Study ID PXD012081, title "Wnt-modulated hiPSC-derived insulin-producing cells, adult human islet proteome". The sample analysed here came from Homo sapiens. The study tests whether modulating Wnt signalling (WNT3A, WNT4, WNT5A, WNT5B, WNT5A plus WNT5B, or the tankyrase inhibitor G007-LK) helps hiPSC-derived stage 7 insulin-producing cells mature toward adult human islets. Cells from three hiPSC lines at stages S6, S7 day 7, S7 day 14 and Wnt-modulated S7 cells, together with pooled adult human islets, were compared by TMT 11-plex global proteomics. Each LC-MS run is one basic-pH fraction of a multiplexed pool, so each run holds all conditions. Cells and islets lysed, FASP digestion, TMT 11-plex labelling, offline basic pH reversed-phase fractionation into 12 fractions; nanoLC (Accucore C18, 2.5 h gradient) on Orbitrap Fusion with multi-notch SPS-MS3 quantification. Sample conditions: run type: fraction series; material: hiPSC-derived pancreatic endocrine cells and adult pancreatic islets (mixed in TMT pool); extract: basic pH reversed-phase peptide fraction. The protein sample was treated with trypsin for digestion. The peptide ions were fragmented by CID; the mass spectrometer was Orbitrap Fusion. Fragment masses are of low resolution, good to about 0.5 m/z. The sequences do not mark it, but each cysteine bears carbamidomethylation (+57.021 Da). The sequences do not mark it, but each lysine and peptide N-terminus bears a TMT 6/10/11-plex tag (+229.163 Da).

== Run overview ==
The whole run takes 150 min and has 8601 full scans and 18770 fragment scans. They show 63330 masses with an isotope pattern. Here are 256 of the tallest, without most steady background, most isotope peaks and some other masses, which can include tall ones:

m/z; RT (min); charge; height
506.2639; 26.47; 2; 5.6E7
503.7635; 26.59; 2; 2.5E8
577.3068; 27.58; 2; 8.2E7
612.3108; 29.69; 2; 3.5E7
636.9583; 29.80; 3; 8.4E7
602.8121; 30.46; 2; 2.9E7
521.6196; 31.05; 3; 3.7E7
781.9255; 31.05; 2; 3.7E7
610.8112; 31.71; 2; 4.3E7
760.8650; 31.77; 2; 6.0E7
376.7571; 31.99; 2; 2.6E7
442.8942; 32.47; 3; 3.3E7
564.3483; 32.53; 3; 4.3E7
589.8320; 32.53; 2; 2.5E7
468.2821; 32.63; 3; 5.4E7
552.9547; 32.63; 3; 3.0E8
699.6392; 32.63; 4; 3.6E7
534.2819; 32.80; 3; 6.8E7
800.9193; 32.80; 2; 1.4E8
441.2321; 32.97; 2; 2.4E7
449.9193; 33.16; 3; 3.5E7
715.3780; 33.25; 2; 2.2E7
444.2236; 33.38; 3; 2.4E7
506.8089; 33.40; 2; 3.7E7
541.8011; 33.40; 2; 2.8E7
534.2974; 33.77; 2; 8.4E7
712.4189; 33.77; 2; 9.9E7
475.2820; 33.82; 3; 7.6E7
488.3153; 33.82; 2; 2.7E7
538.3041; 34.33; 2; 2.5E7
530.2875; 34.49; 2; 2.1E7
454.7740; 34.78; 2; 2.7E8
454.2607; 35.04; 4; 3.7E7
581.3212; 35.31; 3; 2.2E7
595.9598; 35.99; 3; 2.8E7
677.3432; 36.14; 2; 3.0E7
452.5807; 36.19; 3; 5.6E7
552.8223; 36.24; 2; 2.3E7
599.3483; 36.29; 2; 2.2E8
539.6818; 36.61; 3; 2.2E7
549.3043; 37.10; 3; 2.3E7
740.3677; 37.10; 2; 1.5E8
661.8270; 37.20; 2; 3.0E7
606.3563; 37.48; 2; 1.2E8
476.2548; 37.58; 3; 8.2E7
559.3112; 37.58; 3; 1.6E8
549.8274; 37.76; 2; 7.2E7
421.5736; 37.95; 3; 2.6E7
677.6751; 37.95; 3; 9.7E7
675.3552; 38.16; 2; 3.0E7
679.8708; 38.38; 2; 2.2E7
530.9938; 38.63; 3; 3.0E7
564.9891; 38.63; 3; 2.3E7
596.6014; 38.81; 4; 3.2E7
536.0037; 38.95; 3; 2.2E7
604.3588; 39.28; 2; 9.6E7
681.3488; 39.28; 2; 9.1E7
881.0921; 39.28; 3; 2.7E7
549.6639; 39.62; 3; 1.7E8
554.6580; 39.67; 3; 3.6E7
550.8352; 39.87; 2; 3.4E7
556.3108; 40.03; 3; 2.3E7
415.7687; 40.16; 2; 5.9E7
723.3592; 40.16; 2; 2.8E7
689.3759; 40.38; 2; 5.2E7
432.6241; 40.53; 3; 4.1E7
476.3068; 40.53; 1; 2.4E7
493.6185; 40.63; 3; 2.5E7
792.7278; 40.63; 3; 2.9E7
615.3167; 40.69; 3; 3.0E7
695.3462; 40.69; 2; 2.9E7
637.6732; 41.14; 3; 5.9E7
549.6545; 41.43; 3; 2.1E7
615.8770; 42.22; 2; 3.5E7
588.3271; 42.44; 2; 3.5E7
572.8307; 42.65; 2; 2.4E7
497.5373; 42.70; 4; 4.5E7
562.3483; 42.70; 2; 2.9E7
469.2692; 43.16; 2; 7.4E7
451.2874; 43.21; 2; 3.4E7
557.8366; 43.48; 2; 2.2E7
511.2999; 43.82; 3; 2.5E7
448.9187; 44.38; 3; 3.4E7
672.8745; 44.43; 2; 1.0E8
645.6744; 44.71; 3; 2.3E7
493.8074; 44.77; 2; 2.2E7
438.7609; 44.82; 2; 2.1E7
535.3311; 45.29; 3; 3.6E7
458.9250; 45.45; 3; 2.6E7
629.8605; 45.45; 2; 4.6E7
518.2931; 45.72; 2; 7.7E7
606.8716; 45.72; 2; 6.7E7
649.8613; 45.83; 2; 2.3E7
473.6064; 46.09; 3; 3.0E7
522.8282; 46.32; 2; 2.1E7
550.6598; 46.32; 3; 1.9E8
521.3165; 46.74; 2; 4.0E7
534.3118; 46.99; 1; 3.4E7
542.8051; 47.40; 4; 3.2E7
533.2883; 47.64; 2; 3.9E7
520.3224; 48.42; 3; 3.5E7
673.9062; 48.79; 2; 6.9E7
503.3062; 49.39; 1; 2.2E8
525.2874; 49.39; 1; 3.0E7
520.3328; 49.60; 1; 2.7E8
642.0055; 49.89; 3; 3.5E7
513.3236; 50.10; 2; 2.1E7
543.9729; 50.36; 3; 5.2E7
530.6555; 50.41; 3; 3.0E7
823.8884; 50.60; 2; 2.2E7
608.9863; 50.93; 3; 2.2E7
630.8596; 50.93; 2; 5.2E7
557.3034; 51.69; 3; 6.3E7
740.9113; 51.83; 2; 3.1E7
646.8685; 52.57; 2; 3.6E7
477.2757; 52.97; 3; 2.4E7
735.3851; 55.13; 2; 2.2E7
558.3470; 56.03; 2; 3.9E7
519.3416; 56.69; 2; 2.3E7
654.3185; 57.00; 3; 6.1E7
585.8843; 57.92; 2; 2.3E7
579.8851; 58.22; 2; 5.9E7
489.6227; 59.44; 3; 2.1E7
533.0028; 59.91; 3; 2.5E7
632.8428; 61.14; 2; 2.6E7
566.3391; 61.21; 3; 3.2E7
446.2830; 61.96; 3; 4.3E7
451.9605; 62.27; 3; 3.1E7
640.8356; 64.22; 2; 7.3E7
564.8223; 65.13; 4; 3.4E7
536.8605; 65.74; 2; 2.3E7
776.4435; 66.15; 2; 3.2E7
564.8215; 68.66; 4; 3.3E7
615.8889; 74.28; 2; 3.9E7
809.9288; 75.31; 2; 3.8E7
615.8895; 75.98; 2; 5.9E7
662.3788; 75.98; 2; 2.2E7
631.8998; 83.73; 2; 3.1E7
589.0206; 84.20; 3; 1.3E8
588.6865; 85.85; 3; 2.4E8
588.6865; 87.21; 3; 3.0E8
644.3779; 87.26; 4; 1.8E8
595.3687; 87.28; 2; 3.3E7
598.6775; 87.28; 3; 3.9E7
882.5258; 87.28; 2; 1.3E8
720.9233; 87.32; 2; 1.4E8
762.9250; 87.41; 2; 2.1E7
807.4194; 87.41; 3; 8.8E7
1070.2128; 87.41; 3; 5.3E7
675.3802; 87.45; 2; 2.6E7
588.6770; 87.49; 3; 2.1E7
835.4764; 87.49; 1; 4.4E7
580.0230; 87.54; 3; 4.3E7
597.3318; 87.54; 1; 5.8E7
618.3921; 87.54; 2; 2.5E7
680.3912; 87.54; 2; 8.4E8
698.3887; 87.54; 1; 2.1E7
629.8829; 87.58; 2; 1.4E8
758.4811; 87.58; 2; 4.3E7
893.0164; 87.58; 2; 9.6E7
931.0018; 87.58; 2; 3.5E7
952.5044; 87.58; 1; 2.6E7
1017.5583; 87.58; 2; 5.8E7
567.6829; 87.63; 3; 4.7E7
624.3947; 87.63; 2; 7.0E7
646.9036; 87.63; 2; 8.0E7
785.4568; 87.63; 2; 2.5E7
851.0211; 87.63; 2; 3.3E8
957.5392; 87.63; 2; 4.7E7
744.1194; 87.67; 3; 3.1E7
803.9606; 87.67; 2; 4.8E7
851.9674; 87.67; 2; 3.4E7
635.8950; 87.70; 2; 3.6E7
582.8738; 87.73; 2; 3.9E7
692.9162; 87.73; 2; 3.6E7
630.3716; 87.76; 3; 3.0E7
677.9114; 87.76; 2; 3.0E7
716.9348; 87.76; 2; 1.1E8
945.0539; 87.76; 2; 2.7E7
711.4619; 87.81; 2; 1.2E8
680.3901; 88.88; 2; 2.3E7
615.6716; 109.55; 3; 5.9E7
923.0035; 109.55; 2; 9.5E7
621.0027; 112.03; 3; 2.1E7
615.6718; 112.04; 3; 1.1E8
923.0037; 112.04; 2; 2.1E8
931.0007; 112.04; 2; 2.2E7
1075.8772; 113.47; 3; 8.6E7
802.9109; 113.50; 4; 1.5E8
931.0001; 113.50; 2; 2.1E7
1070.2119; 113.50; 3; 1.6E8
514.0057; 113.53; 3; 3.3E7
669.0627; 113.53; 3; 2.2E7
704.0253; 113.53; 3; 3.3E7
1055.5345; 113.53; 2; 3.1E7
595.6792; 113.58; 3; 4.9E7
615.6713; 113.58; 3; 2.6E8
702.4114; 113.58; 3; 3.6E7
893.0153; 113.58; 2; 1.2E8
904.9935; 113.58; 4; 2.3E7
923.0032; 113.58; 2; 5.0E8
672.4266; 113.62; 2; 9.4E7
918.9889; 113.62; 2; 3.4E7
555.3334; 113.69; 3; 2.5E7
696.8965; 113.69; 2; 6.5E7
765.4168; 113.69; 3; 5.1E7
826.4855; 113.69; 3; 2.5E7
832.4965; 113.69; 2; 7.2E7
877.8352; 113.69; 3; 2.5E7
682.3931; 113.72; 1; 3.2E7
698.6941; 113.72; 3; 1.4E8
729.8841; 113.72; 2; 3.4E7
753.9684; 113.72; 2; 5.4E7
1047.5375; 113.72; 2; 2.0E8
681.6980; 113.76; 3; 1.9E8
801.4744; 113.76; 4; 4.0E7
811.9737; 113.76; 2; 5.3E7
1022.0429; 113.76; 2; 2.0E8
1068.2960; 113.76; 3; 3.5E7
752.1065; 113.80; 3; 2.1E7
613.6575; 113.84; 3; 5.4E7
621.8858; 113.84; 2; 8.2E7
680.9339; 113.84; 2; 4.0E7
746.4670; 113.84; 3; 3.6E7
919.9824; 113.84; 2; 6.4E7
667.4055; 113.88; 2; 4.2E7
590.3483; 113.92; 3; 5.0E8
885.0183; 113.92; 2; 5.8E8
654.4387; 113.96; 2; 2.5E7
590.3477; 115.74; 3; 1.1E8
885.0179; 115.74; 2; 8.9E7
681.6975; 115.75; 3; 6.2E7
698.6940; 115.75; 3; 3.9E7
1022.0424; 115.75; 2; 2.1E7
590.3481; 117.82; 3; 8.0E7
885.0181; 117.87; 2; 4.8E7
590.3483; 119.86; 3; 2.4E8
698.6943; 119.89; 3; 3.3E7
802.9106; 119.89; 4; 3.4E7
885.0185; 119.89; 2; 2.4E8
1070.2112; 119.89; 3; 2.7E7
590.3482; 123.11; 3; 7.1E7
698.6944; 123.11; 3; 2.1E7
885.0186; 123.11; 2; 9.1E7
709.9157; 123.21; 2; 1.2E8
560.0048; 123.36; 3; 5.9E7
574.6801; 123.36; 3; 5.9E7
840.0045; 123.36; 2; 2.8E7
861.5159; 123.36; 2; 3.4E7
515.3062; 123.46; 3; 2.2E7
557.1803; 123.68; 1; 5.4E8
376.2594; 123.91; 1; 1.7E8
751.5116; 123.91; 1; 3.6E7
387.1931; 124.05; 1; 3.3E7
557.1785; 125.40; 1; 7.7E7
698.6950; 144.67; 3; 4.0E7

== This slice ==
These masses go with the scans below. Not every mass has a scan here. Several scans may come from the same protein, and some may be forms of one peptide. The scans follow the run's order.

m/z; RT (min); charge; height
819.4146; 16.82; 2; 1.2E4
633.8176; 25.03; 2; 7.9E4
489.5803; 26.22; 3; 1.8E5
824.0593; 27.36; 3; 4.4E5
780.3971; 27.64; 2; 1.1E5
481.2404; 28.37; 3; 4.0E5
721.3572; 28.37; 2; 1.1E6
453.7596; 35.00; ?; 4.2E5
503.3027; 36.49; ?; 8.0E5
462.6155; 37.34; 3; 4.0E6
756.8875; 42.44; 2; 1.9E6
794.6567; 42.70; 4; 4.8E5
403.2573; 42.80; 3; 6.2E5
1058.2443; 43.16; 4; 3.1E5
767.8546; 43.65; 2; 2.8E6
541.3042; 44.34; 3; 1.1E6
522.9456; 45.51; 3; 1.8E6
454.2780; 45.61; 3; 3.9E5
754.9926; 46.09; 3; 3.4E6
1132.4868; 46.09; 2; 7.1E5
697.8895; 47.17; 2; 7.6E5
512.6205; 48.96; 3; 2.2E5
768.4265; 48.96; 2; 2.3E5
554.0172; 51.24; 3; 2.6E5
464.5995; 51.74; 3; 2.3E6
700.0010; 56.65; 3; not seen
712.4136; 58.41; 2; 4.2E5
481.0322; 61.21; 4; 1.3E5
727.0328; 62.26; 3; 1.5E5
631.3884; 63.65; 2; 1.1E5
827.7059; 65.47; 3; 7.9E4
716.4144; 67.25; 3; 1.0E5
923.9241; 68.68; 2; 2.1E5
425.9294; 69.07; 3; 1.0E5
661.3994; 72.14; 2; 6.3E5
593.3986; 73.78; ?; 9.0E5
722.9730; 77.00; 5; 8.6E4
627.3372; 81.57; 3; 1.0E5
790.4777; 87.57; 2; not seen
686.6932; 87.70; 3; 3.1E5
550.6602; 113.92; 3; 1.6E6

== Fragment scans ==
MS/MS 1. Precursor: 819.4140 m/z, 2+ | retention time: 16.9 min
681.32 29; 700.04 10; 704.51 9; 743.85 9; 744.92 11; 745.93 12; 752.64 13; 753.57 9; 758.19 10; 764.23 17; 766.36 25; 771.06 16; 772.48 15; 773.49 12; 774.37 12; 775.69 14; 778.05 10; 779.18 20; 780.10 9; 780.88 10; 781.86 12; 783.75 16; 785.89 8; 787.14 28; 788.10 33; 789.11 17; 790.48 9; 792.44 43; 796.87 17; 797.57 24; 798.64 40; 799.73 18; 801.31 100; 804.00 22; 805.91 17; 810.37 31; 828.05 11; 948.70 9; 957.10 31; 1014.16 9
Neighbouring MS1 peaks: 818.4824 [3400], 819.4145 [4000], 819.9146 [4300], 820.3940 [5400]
ID: GGGGGGQGAEGPPGTPR
Conf.: 0.90
Other possibilities: none
Protein: Rho guanine nucleotide exchange factor 40 (ARHGEF40, Q8TER5)
Assignments: 681.32 (y7)

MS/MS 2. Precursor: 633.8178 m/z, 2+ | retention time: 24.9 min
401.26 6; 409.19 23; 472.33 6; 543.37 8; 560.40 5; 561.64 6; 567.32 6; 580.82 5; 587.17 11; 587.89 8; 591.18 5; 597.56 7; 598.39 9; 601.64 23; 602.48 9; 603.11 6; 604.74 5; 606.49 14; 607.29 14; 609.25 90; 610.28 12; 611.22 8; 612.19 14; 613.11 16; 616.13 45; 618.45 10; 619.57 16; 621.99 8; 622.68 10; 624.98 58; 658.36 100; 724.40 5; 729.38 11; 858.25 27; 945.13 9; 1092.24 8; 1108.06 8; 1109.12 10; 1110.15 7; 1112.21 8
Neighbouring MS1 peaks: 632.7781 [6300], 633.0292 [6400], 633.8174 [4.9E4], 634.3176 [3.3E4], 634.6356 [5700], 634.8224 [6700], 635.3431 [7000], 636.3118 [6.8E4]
ID: GNAADAESFR
Conf.: 0.99
Other possibilities: none
Protein: Zinc finger protein 483 (ZNF483, Q8TF39)
Assignments: 401.26 (b2) | 409.19 (y3) | 472.33 (b3) | 543.37 (b4) | 591.18 (y5-H2O) | 609.25 (y5) | 610.28 (y5 iso1) | 624.98 (parent-H2O++) | 658.36 (b5) | 724.40 (y6) | 729.38 (b6) | 858.25 (b7)

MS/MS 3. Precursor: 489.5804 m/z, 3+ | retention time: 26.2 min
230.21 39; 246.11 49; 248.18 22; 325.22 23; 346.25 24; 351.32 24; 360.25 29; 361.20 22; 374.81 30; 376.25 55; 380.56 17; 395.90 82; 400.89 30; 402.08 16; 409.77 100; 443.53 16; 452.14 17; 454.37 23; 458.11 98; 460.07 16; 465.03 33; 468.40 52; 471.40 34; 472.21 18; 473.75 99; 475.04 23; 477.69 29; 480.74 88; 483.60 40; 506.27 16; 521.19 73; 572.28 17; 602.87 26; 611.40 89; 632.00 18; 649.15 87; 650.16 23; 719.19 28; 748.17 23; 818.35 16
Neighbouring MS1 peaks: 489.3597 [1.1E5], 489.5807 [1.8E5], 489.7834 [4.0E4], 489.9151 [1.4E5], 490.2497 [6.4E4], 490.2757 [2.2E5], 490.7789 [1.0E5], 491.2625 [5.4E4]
ID: PSGTFVQCDAR
Conf.: 0.99
Other possibilities: none
Protein: Proteasome subunit alpha type-5 (PSMA5, P28066)
Assignments: 246.11 (y2) | 325.22 (y5++) | 351.32 (b5-H2O++) | 360.25 (b5++) | 374.81 (y6++) | 400.89 (b6-H2O++) | 409.77 (b6++) | 471.40 (b3) | 473.75 (b7++) | 483.60 (parent-H2O+++) | 521.19 (y4) | 572.28 (b4) | 611.40 (b9++) | 649.15 (y5) | 650.16 (y5 iso1) | 719.19 (b5) | 748.17 (y6) | 818.35 (b6)

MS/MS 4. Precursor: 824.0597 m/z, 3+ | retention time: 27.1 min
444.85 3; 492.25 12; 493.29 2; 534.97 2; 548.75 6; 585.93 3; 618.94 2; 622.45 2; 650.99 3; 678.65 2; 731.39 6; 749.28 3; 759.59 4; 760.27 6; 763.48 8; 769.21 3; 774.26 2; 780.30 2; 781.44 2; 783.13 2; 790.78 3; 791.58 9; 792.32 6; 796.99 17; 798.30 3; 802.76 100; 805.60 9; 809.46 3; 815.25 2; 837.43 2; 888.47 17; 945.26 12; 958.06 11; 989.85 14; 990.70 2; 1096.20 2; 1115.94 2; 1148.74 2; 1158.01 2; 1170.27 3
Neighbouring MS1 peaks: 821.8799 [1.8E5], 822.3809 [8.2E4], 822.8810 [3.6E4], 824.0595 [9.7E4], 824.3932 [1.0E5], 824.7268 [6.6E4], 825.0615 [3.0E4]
ID: RGP[Oxidation]P[Oxidation]GAP[Oxidation]GEM[Oxidation]GPQGPP[Oxidation]GEP[Oxidation]GFR
Conf.: 0.70
Other possibilities: another sequence or form (confidence 0.30)
Protein: Collagen alpha-2(IV) chain (COL4A2, P08572), if the peptide is right
Assignments: 444.85 (y8++) | 492.25 (y4) | 493.29 (y4 iso1) | 548.75 (b9++) | 585.93 (y11++) | 622.45 (b10++) | 650.99 (b11++) | 763.48 (b13++) | 774.26 (y7-NH3) | 780.30 (b6-NH3) | 791.58 (b14++ or y7) | 837.43 (y16++) | 888.47 (y8) | 945.26 (y9) | 958.06 (y19++) | 989.85 (b18++) | 1148.74 (b21++)

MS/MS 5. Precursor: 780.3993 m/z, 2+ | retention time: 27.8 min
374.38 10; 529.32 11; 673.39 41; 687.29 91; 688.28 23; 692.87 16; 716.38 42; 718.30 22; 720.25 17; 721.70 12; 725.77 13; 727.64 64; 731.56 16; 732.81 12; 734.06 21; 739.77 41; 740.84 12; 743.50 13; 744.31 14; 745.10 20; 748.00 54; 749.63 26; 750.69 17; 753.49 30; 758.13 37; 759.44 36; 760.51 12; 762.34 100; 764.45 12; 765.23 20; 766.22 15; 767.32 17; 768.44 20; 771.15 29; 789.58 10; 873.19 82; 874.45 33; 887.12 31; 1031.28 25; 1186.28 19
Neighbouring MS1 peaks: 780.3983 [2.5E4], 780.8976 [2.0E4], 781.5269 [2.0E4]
ID: GSPTDAEGSPGLSR
Conf.: 0.90
Other possibilities: none
Protein: Rho guanine nucleotide exchange factor 40 (ARHGEF40, Q8TER5)
Assignments: 529.32 (y5) | 673.39 (y7) | 687.29 (b5) | 688.28 (b5 iso1) | 758.13 (b6) | 771.15 (parent-H2O++) | 873.19 (y9) | 887.12 (b7) | 1031.28 (b9) | 1186.28 (y12)

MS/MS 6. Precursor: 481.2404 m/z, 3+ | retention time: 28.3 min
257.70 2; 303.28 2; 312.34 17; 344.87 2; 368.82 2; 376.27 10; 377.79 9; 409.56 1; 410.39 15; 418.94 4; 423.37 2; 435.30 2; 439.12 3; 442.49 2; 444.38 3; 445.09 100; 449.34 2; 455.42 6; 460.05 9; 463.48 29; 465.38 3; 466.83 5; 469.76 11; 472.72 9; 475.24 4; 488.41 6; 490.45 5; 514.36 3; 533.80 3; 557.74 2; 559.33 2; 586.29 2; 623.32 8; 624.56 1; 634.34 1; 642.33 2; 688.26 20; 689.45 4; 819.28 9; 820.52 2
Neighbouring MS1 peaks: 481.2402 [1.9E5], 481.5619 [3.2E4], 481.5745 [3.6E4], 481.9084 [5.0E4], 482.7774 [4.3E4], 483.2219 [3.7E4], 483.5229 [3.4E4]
ID: EAEEMCSK
Conf.: 0.99
Other possibilities: none
Protein: N-alpha-acetyltransferase 15, NatA auxiliary subunit (NAA15, Q9BXJ9) (or a close relative)
Assignments: 312.34 (y3++) | 376.27 (y1) | 377.79 (y4++) | 410.39 (b5++) | 445.09 (y2-H2O) | 463.48 (y2) | 490.45 (b6++) | 559.33 (b3) | 623.32 (y3) | 688.26 (b4) | 689.45 (b4 iso1) | 819.28 (b5)

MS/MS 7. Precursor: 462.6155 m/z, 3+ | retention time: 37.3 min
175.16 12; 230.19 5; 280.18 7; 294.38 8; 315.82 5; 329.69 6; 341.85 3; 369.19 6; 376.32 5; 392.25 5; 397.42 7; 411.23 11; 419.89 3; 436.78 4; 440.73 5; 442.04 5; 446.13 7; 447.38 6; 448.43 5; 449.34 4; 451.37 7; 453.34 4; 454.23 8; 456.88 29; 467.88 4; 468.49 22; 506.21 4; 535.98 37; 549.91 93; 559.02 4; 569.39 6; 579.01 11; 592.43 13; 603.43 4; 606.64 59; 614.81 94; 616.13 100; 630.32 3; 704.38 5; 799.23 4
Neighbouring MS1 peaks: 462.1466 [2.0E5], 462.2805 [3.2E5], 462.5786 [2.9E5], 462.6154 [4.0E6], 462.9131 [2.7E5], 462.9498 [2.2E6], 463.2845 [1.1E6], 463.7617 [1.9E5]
ID: KAYNYIR
Conf.: 0.98
Other possibilities: none
Protein: General transcription factor 3C polypeptide 3 (GTF3C3, Q9Y5Q9)
Assignments: 175.16 (y1) | 411.23 (b3++) | 451.37 (y3) | 456.88 (parent-H2O+++) | 468.49 (b4++) | 549.91 (b5++) | 606.64 (b6++)

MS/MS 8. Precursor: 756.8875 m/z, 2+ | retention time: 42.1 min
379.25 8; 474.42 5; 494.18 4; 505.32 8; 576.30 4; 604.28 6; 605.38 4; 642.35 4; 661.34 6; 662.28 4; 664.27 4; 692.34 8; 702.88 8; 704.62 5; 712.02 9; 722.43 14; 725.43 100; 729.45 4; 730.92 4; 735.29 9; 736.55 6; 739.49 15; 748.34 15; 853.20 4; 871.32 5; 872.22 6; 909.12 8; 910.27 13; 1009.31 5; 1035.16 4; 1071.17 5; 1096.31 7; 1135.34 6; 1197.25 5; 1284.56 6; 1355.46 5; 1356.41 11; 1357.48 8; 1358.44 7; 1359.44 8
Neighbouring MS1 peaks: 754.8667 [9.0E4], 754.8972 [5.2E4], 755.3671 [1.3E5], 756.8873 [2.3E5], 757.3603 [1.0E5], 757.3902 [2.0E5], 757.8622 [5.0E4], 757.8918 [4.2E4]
ID: STSVGPLYSGCR
Conf.: 0.90
Other possibilities: none
Protein: Mucin-16 (MUC16, Q8WXI7)
Assignments: 505.32 (b3) | 576.30 (a4) | 604.28 (b4) | 642.35 (y5) | 661.34 (b5) | 871.32 (b7)

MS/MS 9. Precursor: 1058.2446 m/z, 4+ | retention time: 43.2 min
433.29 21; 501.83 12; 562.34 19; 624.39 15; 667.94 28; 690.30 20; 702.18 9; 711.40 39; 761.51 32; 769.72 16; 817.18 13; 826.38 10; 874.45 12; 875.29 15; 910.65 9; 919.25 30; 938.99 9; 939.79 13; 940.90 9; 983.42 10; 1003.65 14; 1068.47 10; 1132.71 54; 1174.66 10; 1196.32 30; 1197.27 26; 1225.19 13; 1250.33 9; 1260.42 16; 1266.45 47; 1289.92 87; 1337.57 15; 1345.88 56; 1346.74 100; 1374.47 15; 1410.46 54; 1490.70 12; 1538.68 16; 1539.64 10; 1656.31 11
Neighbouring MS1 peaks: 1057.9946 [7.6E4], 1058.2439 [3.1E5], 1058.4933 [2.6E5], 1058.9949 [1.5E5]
ID: KEGGGDSSASSPTEEEQEQGEIGACSDEGTAQEGK picked at isotope +1
Conf.: 0.95
Other possibilities: none
Protein: MARCKS-related protein (MARCKSL1, P49006)
Assignments: 433.29 (y2) | 501.83 (b6++) | 562.34 (y3) | 624.39 (b9++) | 667.94 (b10++) | 690.30 (y4) | 711.40 (b11++) | 761.51 (y5) | 826.38 (y14++) | 875.29 (b14++) | 919.25 (y7 or y16++) | 939.79 (b15++) | 983.42 (y17++) | 1068.47 (b17++) | 1132.71 (b18++) | 1196.32 (b19++) | 1225.19 (b20++) | 1289.92 (b21++) | 1337.57 (b22-NH3++ or b22-H2O++) | 1345.88 (b22++) | 1374.47 (b23++) | 1410.46 (y11 or b24++) | 1538.68 (y13) | 1539.64 (y13 iso1)

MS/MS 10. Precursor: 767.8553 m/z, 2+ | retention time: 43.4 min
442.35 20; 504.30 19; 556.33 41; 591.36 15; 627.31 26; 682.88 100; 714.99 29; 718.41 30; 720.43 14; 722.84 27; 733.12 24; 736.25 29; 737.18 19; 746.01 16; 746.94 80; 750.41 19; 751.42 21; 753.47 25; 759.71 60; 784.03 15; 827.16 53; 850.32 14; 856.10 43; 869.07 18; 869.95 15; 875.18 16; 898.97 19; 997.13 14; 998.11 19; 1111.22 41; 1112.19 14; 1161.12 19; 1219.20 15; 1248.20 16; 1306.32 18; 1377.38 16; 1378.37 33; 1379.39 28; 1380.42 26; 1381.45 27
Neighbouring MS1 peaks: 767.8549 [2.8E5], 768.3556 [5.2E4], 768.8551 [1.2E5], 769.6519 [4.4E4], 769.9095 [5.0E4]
ID: SCMCTAGYSLR
Conf.: 0.60
Other possibilities: another sequence or form (confidence 0.40)
Protein: Prolow-density lipoprotein receptor-related protein 1 (LRP1, Q07954), if the peptide is right
Assignments: 750.41 (b4-H2O or y7-NH3) | 759.71 (parent-NH3++)

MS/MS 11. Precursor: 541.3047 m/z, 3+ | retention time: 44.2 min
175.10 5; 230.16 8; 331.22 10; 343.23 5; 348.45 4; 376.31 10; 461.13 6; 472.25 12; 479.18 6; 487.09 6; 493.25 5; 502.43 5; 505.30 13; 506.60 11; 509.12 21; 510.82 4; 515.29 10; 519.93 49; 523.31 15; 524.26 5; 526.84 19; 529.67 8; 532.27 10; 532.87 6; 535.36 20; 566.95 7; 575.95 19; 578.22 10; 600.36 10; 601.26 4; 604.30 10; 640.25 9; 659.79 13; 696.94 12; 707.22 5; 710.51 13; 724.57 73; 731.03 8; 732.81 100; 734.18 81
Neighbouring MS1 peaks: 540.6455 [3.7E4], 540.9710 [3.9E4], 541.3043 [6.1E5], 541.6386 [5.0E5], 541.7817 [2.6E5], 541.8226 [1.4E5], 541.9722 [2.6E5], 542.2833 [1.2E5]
ID: LEQMTEKER
Conf.: 0.99
Other possibilities: none
Protein: RNA polymerase-associated protein RTF1 homolog (RTF1, Q92541)
Assignments: 175.10 (y1) | 331.22 (y3++) | 343.23 (b1) | 472.25 (b2) | 535.36 (parent-H2O+++) | 566.95 (y7-H2O++) | 575.95 (y7++) | 600.36 (b3) | 601.26 (b3 iso1) | 640.25 (y8++) | 659.79 (b7++) | 724.57 (b8++)

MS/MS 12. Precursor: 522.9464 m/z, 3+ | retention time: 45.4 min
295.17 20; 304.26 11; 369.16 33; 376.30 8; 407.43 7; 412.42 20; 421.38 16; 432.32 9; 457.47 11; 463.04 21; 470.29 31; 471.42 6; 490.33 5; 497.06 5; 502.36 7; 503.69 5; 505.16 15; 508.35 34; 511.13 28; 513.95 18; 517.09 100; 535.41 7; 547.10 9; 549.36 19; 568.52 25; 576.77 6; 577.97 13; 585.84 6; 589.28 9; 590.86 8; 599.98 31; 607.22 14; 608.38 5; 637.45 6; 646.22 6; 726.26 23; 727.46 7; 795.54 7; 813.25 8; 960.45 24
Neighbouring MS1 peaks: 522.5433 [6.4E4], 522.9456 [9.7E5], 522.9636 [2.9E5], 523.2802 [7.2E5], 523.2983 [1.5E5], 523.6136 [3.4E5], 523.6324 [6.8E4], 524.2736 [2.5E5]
ID: LGGPGDSFHTPPR
Conf.: 0.99
Other possibilities: none
Protein: Alpha-L-iduronidase (IDUA, P35475)
Assignments: 304.26 (y5++) | 369.16 (y3) | 407.43 (b7++) | 421.38 (y7++) | 457.47 (b3) | 470.29 (y4) | 471.42 (y4 iso1) | 517.09 (parent-H2O+++) | 549.36 (b9++) | 589.28 (y5-H2O) | 590.86 (b10-H2O++) | 599.98 (b10++) | 607.22 (y5) | 608.38 (y5 iso1) | 726.26 (b6) | 813.25 (b7) | 960.45 (b8)

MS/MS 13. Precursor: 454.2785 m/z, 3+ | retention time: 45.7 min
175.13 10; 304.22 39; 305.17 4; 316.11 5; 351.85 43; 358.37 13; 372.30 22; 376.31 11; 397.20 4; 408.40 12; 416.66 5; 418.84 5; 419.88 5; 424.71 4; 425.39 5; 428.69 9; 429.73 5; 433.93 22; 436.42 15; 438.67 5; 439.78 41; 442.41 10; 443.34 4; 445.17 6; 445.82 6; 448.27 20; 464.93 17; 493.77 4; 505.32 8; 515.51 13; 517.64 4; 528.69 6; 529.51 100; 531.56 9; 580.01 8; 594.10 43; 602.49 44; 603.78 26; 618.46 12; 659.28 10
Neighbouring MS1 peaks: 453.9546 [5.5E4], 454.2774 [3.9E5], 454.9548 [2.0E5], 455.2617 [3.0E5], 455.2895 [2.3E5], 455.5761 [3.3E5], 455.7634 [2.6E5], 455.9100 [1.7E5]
ID: KDILEER
Conf.: 0.95
Other possibilities: none
Protein: Tyrosine-protein phosphatase non-receptor type 13 (PTPN13, Q12923) (or a close relative)
Assignments: 175.13 (y1) | 304.22 (y2) | 351.85 (b2++) | 408.40 (b3++) | 448.27 (parent-H2O+++) | 464.93 (b4++) | 529.51 (b5++) | 594.10 (b6++) | 659.28 (y5)

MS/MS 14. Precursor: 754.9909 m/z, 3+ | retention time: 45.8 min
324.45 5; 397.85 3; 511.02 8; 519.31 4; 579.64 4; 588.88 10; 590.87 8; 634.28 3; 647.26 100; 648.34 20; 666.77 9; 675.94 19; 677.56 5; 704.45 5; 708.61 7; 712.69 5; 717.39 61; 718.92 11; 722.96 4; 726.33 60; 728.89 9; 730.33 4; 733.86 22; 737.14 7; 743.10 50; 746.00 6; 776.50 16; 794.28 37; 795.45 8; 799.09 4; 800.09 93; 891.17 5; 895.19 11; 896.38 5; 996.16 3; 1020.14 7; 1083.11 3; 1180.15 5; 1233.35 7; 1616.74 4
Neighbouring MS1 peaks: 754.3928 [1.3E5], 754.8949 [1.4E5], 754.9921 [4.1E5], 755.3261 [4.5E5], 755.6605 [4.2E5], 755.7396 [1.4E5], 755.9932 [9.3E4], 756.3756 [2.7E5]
ID: TCADVDECSTTFPCSQR
Conf.: 0.99
Other possibilities: none
Protein: Prolow-density lipoprotein receptor-related protein 1 (LRP1, Q07954)
Assignments: 397.85 (y6++) | 590.87 (b8++) | 634.28 (b9++) | 647.26 (y5) | 648.34 (y5 iso1) | 675.94 (b10-H2O++) | 726.33 (b11-H2O++) | 776.50 (b5) | 794.28 (y6) | 795.45 (y6 iso1) | 800.09 (b12-H2O++) | 891.17 (b6) | 895.19 (y7) | 896.38 (y7 iso1) | 1616.74 (b12)

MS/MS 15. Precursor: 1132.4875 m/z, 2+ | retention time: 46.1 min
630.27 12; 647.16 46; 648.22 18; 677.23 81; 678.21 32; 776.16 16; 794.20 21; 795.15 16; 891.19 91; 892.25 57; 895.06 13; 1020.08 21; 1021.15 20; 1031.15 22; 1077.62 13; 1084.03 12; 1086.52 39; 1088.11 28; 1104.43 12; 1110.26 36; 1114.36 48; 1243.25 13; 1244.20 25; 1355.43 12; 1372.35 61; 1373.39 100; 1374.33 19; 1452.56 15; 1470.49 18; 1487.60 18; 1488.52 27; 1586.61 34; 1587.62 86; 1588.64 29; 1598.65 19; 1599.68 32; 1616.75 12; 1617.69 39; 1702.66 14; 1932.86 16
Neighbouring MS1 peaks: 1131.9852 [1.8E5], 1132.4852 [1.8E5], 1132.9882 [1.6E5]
ID: TCADVDECSTTFPCSQR picked at isotope +1
Conf.: 0.99
Other possibilities: none
Protein: Prolow-density lipoprotein receptor-related protein 1 (LRP1, Q07954)
Assignments: 630.27 (y5-NH3) | 647.16 (y5) | 648.22 (y5 iso1) | 677.23 (b4) | 678.21 (b4 iso1) | 776.16 (b5) | 794.20 (y6) | 891.19 (b6) | 892.25 (b6 iso1) | 895.06 (y7) | 1020.08 (b7) | 1243.25 (y10) | 1355.43 (y11-NH3) | 1372.35 (y11) | 1470.49 (y12-NH3) | 1487.60 (y12) | 1586.61 (y13) | 1598.65 (b12-H2O) | 1616.75 (b12) | 1932.86 (y16)

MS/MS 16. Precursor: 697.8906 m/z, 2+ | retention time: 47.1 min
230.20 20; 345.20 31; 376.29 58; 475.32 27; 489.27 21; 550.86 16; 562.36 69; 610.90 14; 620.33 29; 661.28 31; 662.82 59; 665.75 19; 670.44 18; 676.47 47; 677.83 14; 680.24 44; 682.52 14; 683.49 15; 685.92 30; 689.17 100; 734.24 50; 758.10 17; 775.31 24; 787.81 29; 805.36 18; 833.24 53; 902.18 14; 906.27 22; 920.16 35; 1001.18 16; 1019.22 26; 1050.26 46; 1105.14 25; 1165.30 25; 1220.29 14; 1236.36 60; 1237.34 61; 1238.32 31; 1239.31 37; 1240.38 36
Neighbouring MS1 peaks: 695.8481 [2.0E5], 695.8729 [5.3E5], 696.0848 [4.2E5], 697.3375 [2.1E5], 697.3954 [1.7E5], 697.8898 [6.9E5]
ID: DGSMNVSVK
Conf.: 0.99
Other possibilities: none
Protein: Intermembrane lipid transfer protein VPS13C (VPS13C, Q709C8)
Assignments: 345.20 (b1) | 376.29 (y1) | 475.32 (y2) | 489.27 (b3) | 562.36 (y3) | 620.33 (b4) | 661.28 (y4) | 689.17 (parent-H2O++) | 734.24 (b5) | 775.31 (y5) | 805.36 (a6) | 833.24 (b6) | 902.18 (b7-H2O) | 906.27 (y6) | 920.16 (b7) | 1001.18 (b8-H2O) | 1019.22 (b8) | 1050.26 (y8)

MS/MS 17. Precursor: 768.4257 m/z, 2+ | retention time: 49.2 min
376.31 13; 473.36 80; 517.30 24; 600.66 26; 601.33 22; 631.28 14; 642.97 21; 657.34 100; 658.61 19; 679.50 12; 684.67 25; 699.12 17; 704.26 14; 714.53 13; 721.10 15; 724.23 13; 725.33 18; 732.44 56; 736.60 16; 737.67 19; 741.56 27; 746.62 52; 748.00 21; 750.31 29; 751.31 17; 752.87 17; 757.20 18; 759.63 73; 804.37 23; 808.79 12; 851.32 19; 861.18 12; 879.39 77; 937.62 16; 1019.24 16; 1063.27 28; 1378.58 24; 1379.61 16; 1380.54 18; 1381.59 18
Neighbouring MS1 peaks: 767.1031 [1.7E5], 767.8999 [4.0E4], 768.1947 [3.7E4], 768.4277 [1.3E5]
ID: GTENTFPSPK
Conf.: 0.99
Other possibilities: none
Protein: Nuclear distribution protein nudE-like 1 (NDEL1, Q9GZM8)
Assignments: 376.31 (y1) | 473.36 (y2) | 517.30 (b3) | 631.28 (b4) | 657.34 (y4) | 732.44 (b5) | 759.63 (parent-H2O++) | 804.37 (y5) | 879.39 (b6)

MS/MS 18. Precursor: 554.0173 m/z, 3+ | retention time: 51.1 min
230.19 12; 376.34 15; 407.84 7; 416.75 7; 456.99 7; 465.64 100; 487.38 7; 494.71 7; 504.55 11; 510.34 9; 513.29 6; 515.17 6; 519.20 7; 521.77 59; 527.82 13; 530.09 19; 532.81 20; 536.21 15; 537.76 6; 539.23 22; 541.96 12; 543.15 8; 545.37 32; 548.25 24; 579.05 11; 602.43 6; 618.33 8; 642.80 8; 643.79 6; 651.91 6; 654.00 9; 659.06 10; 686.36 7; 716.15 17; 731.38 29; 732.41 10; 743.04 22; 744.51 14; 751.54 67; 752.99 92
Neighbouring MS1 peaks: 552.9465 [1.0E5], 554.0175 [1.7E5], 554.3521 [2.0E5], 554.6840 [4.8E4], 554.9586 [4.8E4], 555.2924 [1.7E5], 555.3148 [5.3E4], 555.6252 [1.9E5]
ID: NLKDLNQK
Conf.: 0.99
Other possibilities: none
Protein: Biogenesis of lysosome-related organelles complex 1 subunit 2 (BLOC1S2, Q6QNY1)
Assignments: 376.34 (y1) | 407.84 (b3++) | 465.64 (b4++) | 487.38 (y2-NH3) | 504.55 (y2) | 521.77 (b5++) | 548.25 (parent-H2O+++) | 579.05 (b6++) | 602.43 (y6++) | 618.33 (y3) | 642.80 (b7++) | 659.06 (y7++) | 731.38 (y4) | 732.41 (y4 iso1)

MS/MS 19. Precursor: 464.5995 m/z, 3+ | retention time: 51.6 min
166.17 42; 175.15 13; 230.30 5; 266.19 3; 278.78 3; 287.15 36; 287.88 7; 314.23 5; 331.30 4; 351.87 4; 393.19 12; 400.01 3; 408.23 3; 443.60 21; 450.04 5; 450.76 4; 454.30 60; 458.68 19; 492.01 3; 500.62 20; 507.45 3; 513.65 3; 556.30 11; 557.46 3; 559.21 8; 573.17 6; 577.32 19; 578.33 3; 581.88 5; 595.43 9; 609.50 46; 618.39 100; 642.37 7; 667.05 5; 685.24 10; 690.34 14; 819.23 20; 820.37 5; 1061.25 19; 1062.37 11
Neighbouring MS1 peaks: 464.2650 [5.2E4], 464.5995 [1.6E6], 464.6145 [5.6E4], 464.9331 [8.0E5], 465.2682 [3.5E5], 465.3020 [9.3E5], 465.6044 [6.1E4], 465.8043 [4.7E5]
ID: YPSLELERR
Conf.: 0.99
Other possibilities: none
Protein: Heterochromatin protein 1-binding protein 3 (HP1BP3, Q5SSJ5)
Assignments: 166.17 (y2++) | 175.15 (y1) | 287.15 (y4++) | 314.23 (y2-NH3) | 331.30 (y2) | 351.87 (y5++) | 393.19 (b1) | 408.23 (y6++) | 458.68 (parent-H2O+++) | 500.62 (y8++) | 556.30 (y4-NH3) | 557.46 (y4-NH3 iso1) | 559.21 (b3-H2O) | 573.17 (y4) | 577.32 (b3) | 578.33 (b3 iso1) | 609.50 (b8++) | 685.24 (y5-NH3) | 690.34 (b4) | 819.23 (b5) | 820.37 (b5 iso1)

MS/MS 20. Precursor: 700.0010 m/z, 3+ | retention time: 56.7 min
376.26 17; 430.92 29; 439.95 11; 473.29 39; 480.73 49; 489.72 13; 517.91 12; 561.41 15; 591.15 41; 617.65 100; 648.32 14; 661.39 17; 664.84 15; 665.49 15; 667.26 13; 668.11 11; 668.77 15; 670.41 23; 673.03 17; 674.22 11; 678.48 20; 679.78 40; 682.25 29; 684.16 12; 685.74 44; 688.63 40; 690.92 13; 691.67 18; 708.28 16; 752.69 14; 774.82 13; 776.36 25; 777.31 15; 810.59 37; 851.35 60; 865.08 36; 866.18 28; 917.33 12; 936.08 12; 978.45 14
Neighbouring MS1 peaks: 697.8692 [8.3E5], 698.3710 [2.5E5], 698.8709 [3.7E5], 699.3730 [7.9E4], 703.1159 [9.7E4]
ID: SPYTVTVGQACN[Deamidated]PSACR
Conf.: 0.40
Other possibilities: another sequence or form (confidence 0.60)
Protein: Filamin-A (FLNA, P21333), if the peptide is right
Assignments: 517.91 (b8++) | 561.41 (y10++) | 617.65 (b10++) | 661.39 (y12++) | 865.08 (y7) | 936.08 (y8)

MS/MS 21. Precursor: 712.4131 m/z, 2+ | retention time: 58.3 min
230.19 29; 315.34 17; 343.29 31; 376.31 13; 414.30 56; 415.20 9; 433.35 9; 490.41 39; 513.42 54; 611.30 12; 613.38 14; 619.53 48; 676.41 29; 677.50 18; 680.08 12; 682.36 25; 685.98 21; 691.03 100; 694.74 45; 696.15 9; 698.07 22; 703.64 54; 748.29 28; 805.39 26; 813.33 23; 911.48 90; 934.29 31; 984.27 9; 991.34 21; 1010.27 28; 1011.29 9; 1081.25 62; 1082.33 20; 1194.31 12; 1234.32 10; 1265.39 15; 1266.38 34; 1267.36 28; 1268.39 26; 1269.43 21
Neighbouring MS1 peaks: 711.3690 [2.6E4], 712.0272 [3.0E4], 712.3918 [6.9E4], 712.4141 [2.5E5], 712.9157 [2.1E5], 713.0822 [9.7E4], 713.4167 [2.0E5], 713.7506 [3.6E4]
ID: IAVYEEGGK
Conf.: 0.99
Other possibilities: none
Protein: 1-phosphatidylinositol 4,5-bisphosphate phosphodiesterase beta-1 (PLCB1, Q9NQ66)
Assignments: 315.34 (a1) | 343.29 (b1) | 376.31 (y1) | 414.30 (b2) | 415.20 (b2 iso1) | 433.35 (y2) | 490.41 (y3) | 513.42 (b3) | 619.53 (y4) | 676.41 (b4) | 703.64 (parent-H2O++) | 748.29 (y5) | 805.39 (b5) | 911.48 (y6) | 934.29 (b6) | 991.34 (b7) | 1081.25 (y8) | 1082.33 (y8 iso1)

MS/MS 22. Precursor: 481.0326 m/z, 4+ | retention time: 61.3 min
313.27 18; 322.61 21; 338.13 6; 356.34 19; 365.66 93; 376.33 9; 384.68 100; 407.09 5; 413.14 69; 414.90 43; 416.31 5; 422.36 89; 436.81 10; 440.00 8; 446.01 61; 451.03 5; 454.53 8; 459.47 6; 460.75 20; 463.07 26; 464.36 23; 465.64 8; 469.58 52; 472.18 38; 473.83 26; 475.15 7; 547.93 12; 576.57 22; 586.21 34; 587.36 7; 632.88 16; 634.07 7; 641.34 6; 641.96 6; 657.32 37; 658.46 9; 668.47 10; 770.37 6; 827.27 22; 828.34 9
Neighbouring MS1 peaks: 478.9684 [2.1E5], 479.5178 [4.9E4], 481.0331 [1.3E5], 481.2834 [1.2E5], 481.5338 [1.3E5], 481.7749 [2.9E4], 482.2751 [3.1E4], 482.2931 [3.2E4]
ID: IKQHEGLATFYR
Conf.: 0.99
Other possibilities: none
Protein: 2',5'-phosphodiesterase 12 (PDE12, Q6L8Q7)
Assignments: 338.13 (y2) | 384.68 (b6+++) | 422.36 (b7+++) | 446.01 (b8+++) | 547.93 (b5++) | 576.57 (b6++) | 586.21 (y4) | 587.36 (y4 iso1) | 632.88 (b7++) | 657.32 (y5) | 658.46 (y5 iso1) | 668.47 (b8++) | 770.37 (y6) | 827.27 (y7)

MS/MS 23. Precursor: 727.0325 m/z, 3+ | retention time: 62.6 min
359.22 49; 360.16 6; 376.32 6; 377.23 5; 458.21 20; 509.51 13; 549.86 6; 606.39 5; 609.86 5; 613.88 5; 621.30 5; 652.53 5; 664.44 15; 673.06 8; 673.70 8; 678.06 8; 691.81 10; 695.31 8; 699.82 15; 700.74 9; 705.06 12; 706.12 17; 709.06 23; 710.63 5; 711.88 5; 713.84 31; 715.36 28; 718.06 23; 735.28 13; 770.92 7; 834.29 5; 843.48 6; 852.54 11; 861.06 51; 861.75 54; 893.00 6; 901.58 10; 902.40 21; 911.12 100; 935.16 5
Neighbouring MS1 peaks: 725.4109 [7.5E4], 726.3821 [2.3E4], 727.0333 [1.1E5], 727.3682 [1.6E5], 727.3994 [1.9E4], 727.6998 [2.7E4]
ID: DVVDNADGTQTVNYVPSR
Conf.: 0.90
Other possibilities: none
Protein: Filamin-A (FLNA, P21333)
Assignments: 359.22 (y3) | 360.16 (y3 iso1) | 458.21 (y4) | 549.86 (b9-H2O++) | 613.88 (b10-H2O++) | 621.30 (y5) | 664.44 (b11-H2O++) | 713.84 (b12-H2O++) | 735.28 (y6) | 770.92 (b13-H2O++) | 834.29 (y7) | 843.48 (b6) | 852.54 (b14-H2O++) | 861.75 (b14++) | 911.12 (b15++)

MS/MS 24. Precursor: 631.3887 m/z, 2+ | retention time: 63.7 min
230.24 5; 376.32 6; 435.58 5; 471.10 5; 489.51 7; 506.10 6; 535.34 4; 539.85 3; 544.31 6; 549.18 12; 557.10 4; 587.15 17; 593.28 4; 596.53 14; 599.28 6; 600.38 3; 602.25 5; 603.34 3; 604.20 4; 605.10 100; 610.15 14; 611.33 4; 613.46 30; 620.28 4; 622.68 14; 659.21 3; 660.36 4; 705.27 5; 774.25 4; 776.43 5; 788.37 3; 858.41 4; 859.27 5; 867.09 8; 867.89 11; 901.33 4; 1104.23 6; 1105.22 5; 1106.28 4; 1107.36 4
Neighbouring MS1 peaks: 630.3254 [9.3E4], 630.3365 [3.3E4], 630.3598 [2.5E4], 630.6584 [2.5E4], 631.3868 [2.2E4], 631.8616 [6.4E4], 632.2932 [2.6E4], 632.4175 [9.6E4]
ID: MLQGNLK
Conf.: 0.90
Other possibilities: none
Protein: Cysteine dioxygenase type 1 (CDO1, Q16878)
Assignments: 376.32 (y1) | 489.51 (y2) | 602.25 (b3) | 622.68 (parent-H2O++) | 659.21 (b4) | 660.36 (y4) | 788.37 (y5)

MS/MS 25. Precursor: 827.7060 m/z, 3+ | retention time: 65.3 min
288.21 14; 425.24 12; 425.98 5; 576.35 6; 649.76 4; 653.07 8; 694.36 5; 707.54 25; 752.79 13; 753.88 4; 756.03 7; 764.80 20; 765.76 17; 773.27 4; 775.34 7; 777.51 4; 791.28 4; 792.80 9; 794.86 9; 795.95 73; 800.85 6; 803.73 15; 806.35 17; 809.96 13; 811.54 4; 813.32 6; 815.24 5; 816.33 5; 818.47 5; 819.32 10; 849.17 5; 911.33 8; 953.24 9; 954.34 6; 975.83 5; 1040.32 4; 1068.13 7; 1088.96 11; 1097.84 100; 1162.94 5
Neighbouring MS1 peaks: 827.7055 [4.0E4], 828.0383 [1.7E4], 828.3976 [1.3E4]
ID: FRGSGDTSNFDDYEEEDIR
Conf.: 0.99
Other possibilities: none
Protein: cAMP-dependent protein kinase catalytic subunit beta (PRKACB, P22694)
Assignments: 288.21 (y2) | 425.24 (b6++) | 576.35 (b9++) | 649.76 (b10++) | 707.54 (b11++) | 764.80 (b12++) | 773.27 (y6-NH3) | 849.17 (b6) | 911.33 (b14++) | 953.24 (y7) | 954.34 (y7 iso1) | 1068.13 (y8) | 1097.84 (b17++)

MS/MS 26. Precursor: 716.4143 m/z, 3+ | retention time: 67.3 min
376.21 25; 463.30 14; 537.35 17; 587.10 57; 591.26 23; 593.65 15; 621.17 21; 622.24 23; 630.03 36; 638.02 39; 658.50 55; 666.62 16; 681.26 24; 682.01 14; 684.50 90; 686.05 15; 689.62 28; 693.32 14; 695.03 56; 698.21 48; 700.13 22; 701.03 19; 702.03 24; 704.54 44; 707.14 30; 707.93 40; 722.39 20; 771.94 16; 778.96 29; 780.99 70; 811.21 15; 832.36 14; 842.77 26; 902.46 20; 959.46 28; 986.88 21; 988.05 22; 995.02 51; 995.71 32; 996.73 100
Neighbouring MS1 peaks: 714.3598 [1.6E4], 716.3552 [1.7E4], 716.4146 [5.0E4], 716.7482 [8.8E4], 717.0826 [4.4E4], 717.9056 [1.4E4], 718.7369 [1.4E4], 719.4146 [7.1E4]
ID: NGADEKLEQIQSK
Conf.: 0.99
Other possibilities: none
Protein: Activating transcription factor 7-interacting protein 1 (ATF7IP, Q6VMQ6)
Assignments: 376.21 (y1) | 463.30 (y2) | 537.35 (b6++) | 587.10 (b4) | 591.26 (y3) | 593.65 (b7++) | 658.50 (b8++) | 698.21 (b5-H2O) | 704.54 (y4) | 722.39 (b9++) | 778.96 (b10++) | 780.99 (y9++) | 832.36 (y5) | 842.77 (b11++) | 902.46 (y12++)

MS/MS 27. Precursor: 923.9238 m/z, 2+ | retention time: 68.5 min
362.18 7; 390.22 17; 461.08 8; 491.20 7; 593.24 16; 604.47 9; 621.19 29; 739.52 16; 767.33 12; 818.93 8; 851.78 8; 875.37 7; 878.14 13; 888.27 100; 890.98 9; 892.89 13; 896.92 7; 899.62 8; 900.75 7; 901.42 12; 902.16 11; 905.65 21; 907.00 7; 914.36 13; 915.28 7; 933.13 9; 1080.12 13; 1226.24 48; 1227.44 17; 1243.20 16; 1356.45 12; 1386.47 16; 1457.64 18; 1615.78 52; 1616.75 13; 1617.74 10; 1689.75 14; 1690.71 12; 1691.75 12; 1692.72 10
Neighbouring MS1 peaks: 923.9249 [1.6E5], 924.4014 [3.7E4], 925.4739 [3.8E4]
ID: CACPTNFYLGSDGR
Conf.: 0.99
Other possibilities: none
Protein: Prolow-density lipoprotein receptor-related protein 1 (LRP1, Q07954)
Assignments: 362.18 (a1) | 390.22 (b1) | 461.08 (b2) | 491.20 (y5) | 593.24 (a3) | 604.47 (y6) | 621.19 (b3) | 767.33 (y7) | 914.36 (y8) | 933.13 (b6) | 1226.24 (y11) | 1227.44 (y11 iso1) | 1356.45 (b9) | 1386.47 (y12) | 1457.64 (y13) | 1615.78 (b12) | 1616.75 (b12 iso1)

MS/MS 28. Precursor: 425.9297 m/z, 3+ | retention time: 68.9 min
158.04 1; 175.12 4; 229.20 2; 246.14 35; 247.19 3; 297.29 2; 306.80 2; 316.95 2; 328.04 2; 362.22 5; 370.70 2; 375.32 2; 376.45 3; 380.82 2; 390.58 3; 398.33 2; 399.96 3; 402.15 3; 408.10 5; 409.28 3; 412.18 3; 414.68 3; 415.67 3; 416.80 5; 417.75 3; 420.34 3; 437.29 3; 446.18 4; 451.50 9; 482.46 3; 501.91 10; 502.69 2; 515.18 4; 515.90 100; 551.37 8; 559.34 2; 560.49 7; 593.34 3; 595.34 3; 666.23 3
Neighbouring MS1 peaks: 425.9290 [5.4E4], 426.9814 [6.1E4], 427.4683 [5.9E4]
ID: RLLAFAEAR
Conf.: 0.99
Other possibilities: none
Protein: Probable N-acetyltransferase 14 (NAT14, Q8WUY8)
Assignments: 175.12 (y1) | 246.14 (y2) | 297.29 (y5++) | 375.32 (y3) | 446.18 (y4) | 451.50 (b6++) | 515.90 (b7++) | 551.37 (b8++) | 593.34 (y5)

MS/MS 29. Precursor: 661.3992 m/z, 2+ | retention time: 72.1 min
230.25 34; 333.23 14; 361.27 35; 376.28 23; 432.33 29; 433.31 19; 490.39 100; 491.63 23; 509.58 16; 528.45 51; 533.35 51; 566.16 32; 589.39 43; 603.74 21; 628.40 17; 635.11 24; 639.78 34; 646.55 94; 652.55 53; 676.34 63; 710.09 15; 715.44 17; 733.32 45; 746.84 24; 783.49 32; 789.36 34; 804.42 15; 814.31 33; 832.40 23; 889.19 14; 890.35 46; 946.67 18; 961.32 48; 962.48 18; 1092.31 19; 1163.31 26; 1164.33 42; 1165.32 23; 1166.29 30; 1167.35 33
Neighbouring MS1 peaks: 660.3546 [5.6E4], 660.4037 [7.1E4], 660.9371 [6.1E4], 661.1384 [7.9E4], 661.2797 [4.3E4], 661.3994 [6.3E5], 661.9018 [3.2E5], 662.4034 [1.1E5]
ID: MATLSVGGK
Conf.: 0.99
Other possibilities: none
Protein: Large ribosomal subunit protein uL3m (MRPL3, P09001)
Assignments: 333.23 (a1) | 361.27 (b1) | 376.28 (y1) | 432.33 (b2) | 490.39 (y3) | 533.35 (b3) | 589.39 (y4) | 628.40 (b4-H2O) | 646.55 (b4) | 652.55 (parent-H2O++) | 676.34 (y5) | 715.44 (b5-H2O) | 733.32 (b5) | 789.36 (y6) | 804.42 (a6) | 832.40 (b6) | 890.35 (y7) | 946.67 (b8) | 961.32 (y8) | 962.48 (y8 iso1)

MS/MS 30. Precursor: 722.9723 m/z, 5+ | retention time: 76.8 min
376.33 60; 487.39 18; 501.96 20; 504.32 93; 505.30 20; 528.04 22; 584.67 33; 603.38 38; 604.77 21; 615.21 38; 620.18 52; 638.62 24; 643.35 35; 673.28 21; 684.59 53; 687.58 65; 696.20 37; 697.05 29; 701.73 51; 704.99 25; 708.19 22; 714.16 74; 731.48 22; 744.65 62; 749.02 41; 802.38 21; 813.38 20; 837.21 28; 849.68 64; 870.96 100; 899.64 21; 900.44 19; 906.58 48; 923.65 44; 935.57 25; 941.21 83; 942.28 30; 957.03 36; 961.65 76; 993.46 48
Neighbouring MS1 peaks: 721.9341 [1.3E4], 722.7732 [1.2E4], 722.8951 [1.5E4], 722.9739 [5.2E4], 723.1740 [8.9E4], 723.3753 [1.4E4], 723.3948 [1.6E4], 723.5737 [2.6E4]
ID: QEQINCVTREPLTADEEEALKQEHQR picked at isotope +1
Conf.: 0.80
Other possibilities: QEQIN[Deamidated]CVTREPLTADEEEALKQEHQR (confidence 0.15)
Either deamidation, or the instrument picked a heavier isotope.
Protein: Bromodomain adjacent to zinc finger domain protein 1A (BAZ1A, Q9NRL2)
Assignments (best match): 487.39 (b2) | 501.96 (b6++) | 528.04 (y6++) | 604.77 (y13+++) | 615.21 (b3) | 638.62 (y14+++) | 684.59 (y9++) | 744.65 (b10++) | 813.38 (y11++) | 837.21 (y19+++) | 849.68 (b12++) | 906.58 (y13++) | 923.65 (y21+++) | 935.57 (b14++) | 957.03 (y14++) | 961.65 (y22+++)

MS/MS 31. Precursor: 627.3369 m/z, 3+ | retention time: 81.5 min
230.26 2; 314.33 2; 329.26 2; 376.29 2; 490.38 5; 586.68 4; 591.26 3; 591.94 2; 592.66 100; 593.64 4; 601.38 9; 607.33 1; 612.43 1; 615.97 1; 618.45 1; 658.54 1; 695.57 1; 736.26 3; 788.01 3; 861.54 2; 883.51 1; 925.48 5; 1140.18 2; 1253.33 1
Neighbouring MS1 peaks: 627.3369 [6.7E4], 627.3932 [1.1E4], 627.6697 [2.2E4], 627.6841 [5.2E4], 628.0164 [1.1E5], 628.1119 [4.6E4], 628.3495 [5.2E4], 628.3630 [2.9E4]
ID: TFEEFQELHNK
Conf.: 0.90
Other possibilities: none
Protein: Phosphatidylinositol 4-phosphate 3-kinase C2 domain-containing subunit beta (PIK3C2B, O00750)
Assignments: 376.29 (y1) | 490.38 (y2) | 607.33 (b3) | 736.26 (b4) | 883.51 (b5)

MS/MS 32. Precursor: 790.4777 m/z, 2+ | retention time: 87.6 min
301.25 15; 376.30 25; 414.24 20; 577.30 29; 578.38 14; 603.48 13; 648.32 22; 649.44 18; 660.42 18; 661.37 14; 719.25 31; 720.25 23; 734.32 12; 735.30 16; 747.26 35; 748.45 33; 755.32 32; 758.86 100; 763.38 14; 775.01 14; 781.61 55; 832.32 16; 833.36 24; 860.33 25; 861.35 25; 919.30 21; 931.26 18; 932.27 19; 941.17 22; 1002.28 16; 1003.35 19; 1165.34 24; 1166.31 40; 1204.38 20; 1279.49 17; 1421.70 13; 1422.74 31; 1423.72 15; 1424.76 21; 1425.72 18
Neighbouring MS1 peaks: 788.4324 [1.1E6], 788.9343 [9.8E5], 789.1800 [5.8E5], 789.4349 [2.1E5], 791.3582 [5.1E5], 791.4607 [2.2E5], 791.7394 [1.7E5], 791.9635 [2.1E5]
ID: AIYAALSGN[Deamidated]LK
Conf.: 0.60
Other possibilities: another sequence or form (confidence 0.40)
Protein: Nuclear pore complex protein Nup107 (NUP107, P57740), if the peptide is right
Assignments: 301.25 (b1) | 376.30 (y1) | 414.24 (b2) | 577.30 (b3) | 578.38 (b3 iso1) | 648.32 (b4) | 719.25 (b5) | 781.61 (parent-H2O++) | 832.32 (b6) | 861.35 (y6) | 919.30 (b7) | 932.27 (y7) | 1003.35 (y8) | 1166.31 (y9) | 1204.38 (b10) | 1279.49 (y10)

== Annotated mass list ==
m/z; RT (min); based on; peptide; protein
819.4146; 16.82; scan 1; GGGGGGQGAEGPPGTPR; ARHGEF40
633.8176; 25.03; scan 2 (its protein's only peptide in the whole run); GNAADAESFR; ZNF483 (rests on one peptide)
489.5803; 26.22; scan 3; PSGTFVQCDAR; PSMA5
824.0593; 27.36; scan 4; RGP[Oxidation]P[Oxidation]GAP[Oxidation]GEM[Oxidation]GPQGPP[Oxidation]GEP[Oxidation]GFR (uncertain); COL4A2, if the peptide is right
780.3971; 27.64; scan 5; GSPTDAEGSPGLSR; ARHGEF40
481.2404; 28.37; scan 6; EAEEMCSK; NAA15 (or a close relative)
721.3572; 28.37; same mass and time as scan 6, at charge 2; EAEEMCSK; NAA15 (or a close relative)
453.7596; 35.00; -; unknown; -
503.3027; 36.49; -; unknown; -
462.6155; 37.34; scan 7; KAYNYIR; GTF3C3
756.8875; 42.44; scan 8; STSVGPLYSGCR; MUC16
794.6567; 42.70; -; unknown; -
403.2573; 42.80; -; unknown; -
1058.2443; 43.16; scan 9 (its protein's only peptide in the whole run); KEGGGDSSASSPTEEEQEQGEIGACSDEGTAQEGK picked at isotope +1; MARCKSL1 (rests on one peptide)
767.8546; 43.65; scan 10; SCMCTAGYSLR (uncertain); LRP1, if the peptide is right
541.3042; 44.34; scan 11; LEQMTEKER; RTF1
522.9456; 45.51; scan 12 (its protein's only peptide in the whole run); LGGPGDSFHTPPR; IDUA (rests on one peptide)
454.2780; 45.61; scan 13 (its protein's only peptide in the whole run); KDILEER; PTPN13 (or a close relative) (rests on one peptide)
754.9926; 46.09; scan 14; TCADVDECSTTFPCSQR; LRP1
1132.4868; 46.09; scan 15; TCADVDECSTTFPCSQR picked at isotope +1; LRP1
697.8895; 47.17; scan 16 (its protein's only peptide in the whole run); DGSMNVSVK; VPS13C (rests on one peptide)
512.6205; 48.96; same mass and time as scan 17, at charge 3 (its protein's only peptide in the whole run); GTENTFPSPK; NDEL1 (rests on one peptide)
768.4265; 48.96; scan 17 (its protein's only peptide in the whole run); GTENTFPSPK; NDEL1 (rests on one peptide)
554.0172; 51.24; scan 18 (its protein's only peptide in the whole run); NLKDLNQK; BLOC1S2 (rests on one peptide)
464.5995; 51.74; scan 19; YPSLELERR; HP1BP3
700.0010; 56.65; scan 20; SPYTVTVGQACN[Deamidated]PSACR (only a guess); FLNA, if the peptide is right
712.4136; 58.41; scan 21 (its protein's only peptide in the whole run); IAVYEEGGK; PLCB1 (rests on one peptide)
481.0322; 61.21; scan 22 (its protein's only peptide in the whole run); IKQHEGLATFYR; PDE12 (rests on one peptide)
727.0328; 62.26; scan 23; DVVDNADGTQTVNYVPSR; FLNA
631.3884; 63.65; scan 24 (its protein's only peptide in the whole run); MLQGNLK; CDO1 (rests on one peptide)
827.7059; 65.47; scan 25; FRGSGDTSNFDDYEEEDIR; PRKACB
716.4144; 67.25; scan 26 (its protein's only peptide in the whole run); NGADEKLEQIQSK; ATF7IP (rests on one peptide)
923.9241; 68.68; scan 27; CACPTNFYLGSDGR; LRP1
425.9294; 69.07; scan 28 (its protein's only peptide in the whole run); RLLAFAEAR; NAT14 (rests on one peptide)
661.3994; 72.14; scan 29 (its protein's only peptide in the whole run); MATLSVGGK; MRPL3 (rests on one peptide)
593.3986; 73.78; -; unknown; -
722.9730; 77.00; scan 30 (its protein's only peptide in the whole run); QEQINCVTREPLTADEEEALKQEHQR picked at isotope +1 (uncertain); BAZ1A (rests on one peptide)
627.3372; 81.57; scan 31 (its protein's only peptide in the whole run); TFEEFQELHNK; PIK3C2B (rests on one peptide)
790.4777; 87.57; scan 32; AIYAALSGN[Deamidated]LK (uncertain); NUP107, if the peptide is right
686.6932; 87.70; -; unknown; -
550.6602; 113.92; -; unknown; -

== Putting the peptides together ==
- Scans 1 and 5: 2 peptides of Rho guanine nucleotide exchange factor 40 (ARHGEF40, Q8TER5). These scans cover residues 254-267 and 357-373 of its 1519 residues.
- Scans 14, 15 and 27: 2 peptides of Prolow-density lipoprotein receptor-related protein 1 (LRP1, Q07954). These scans cover residues 2979-2995 and 3315-3328 of its 4544 residues. Scan 10 may belong here too.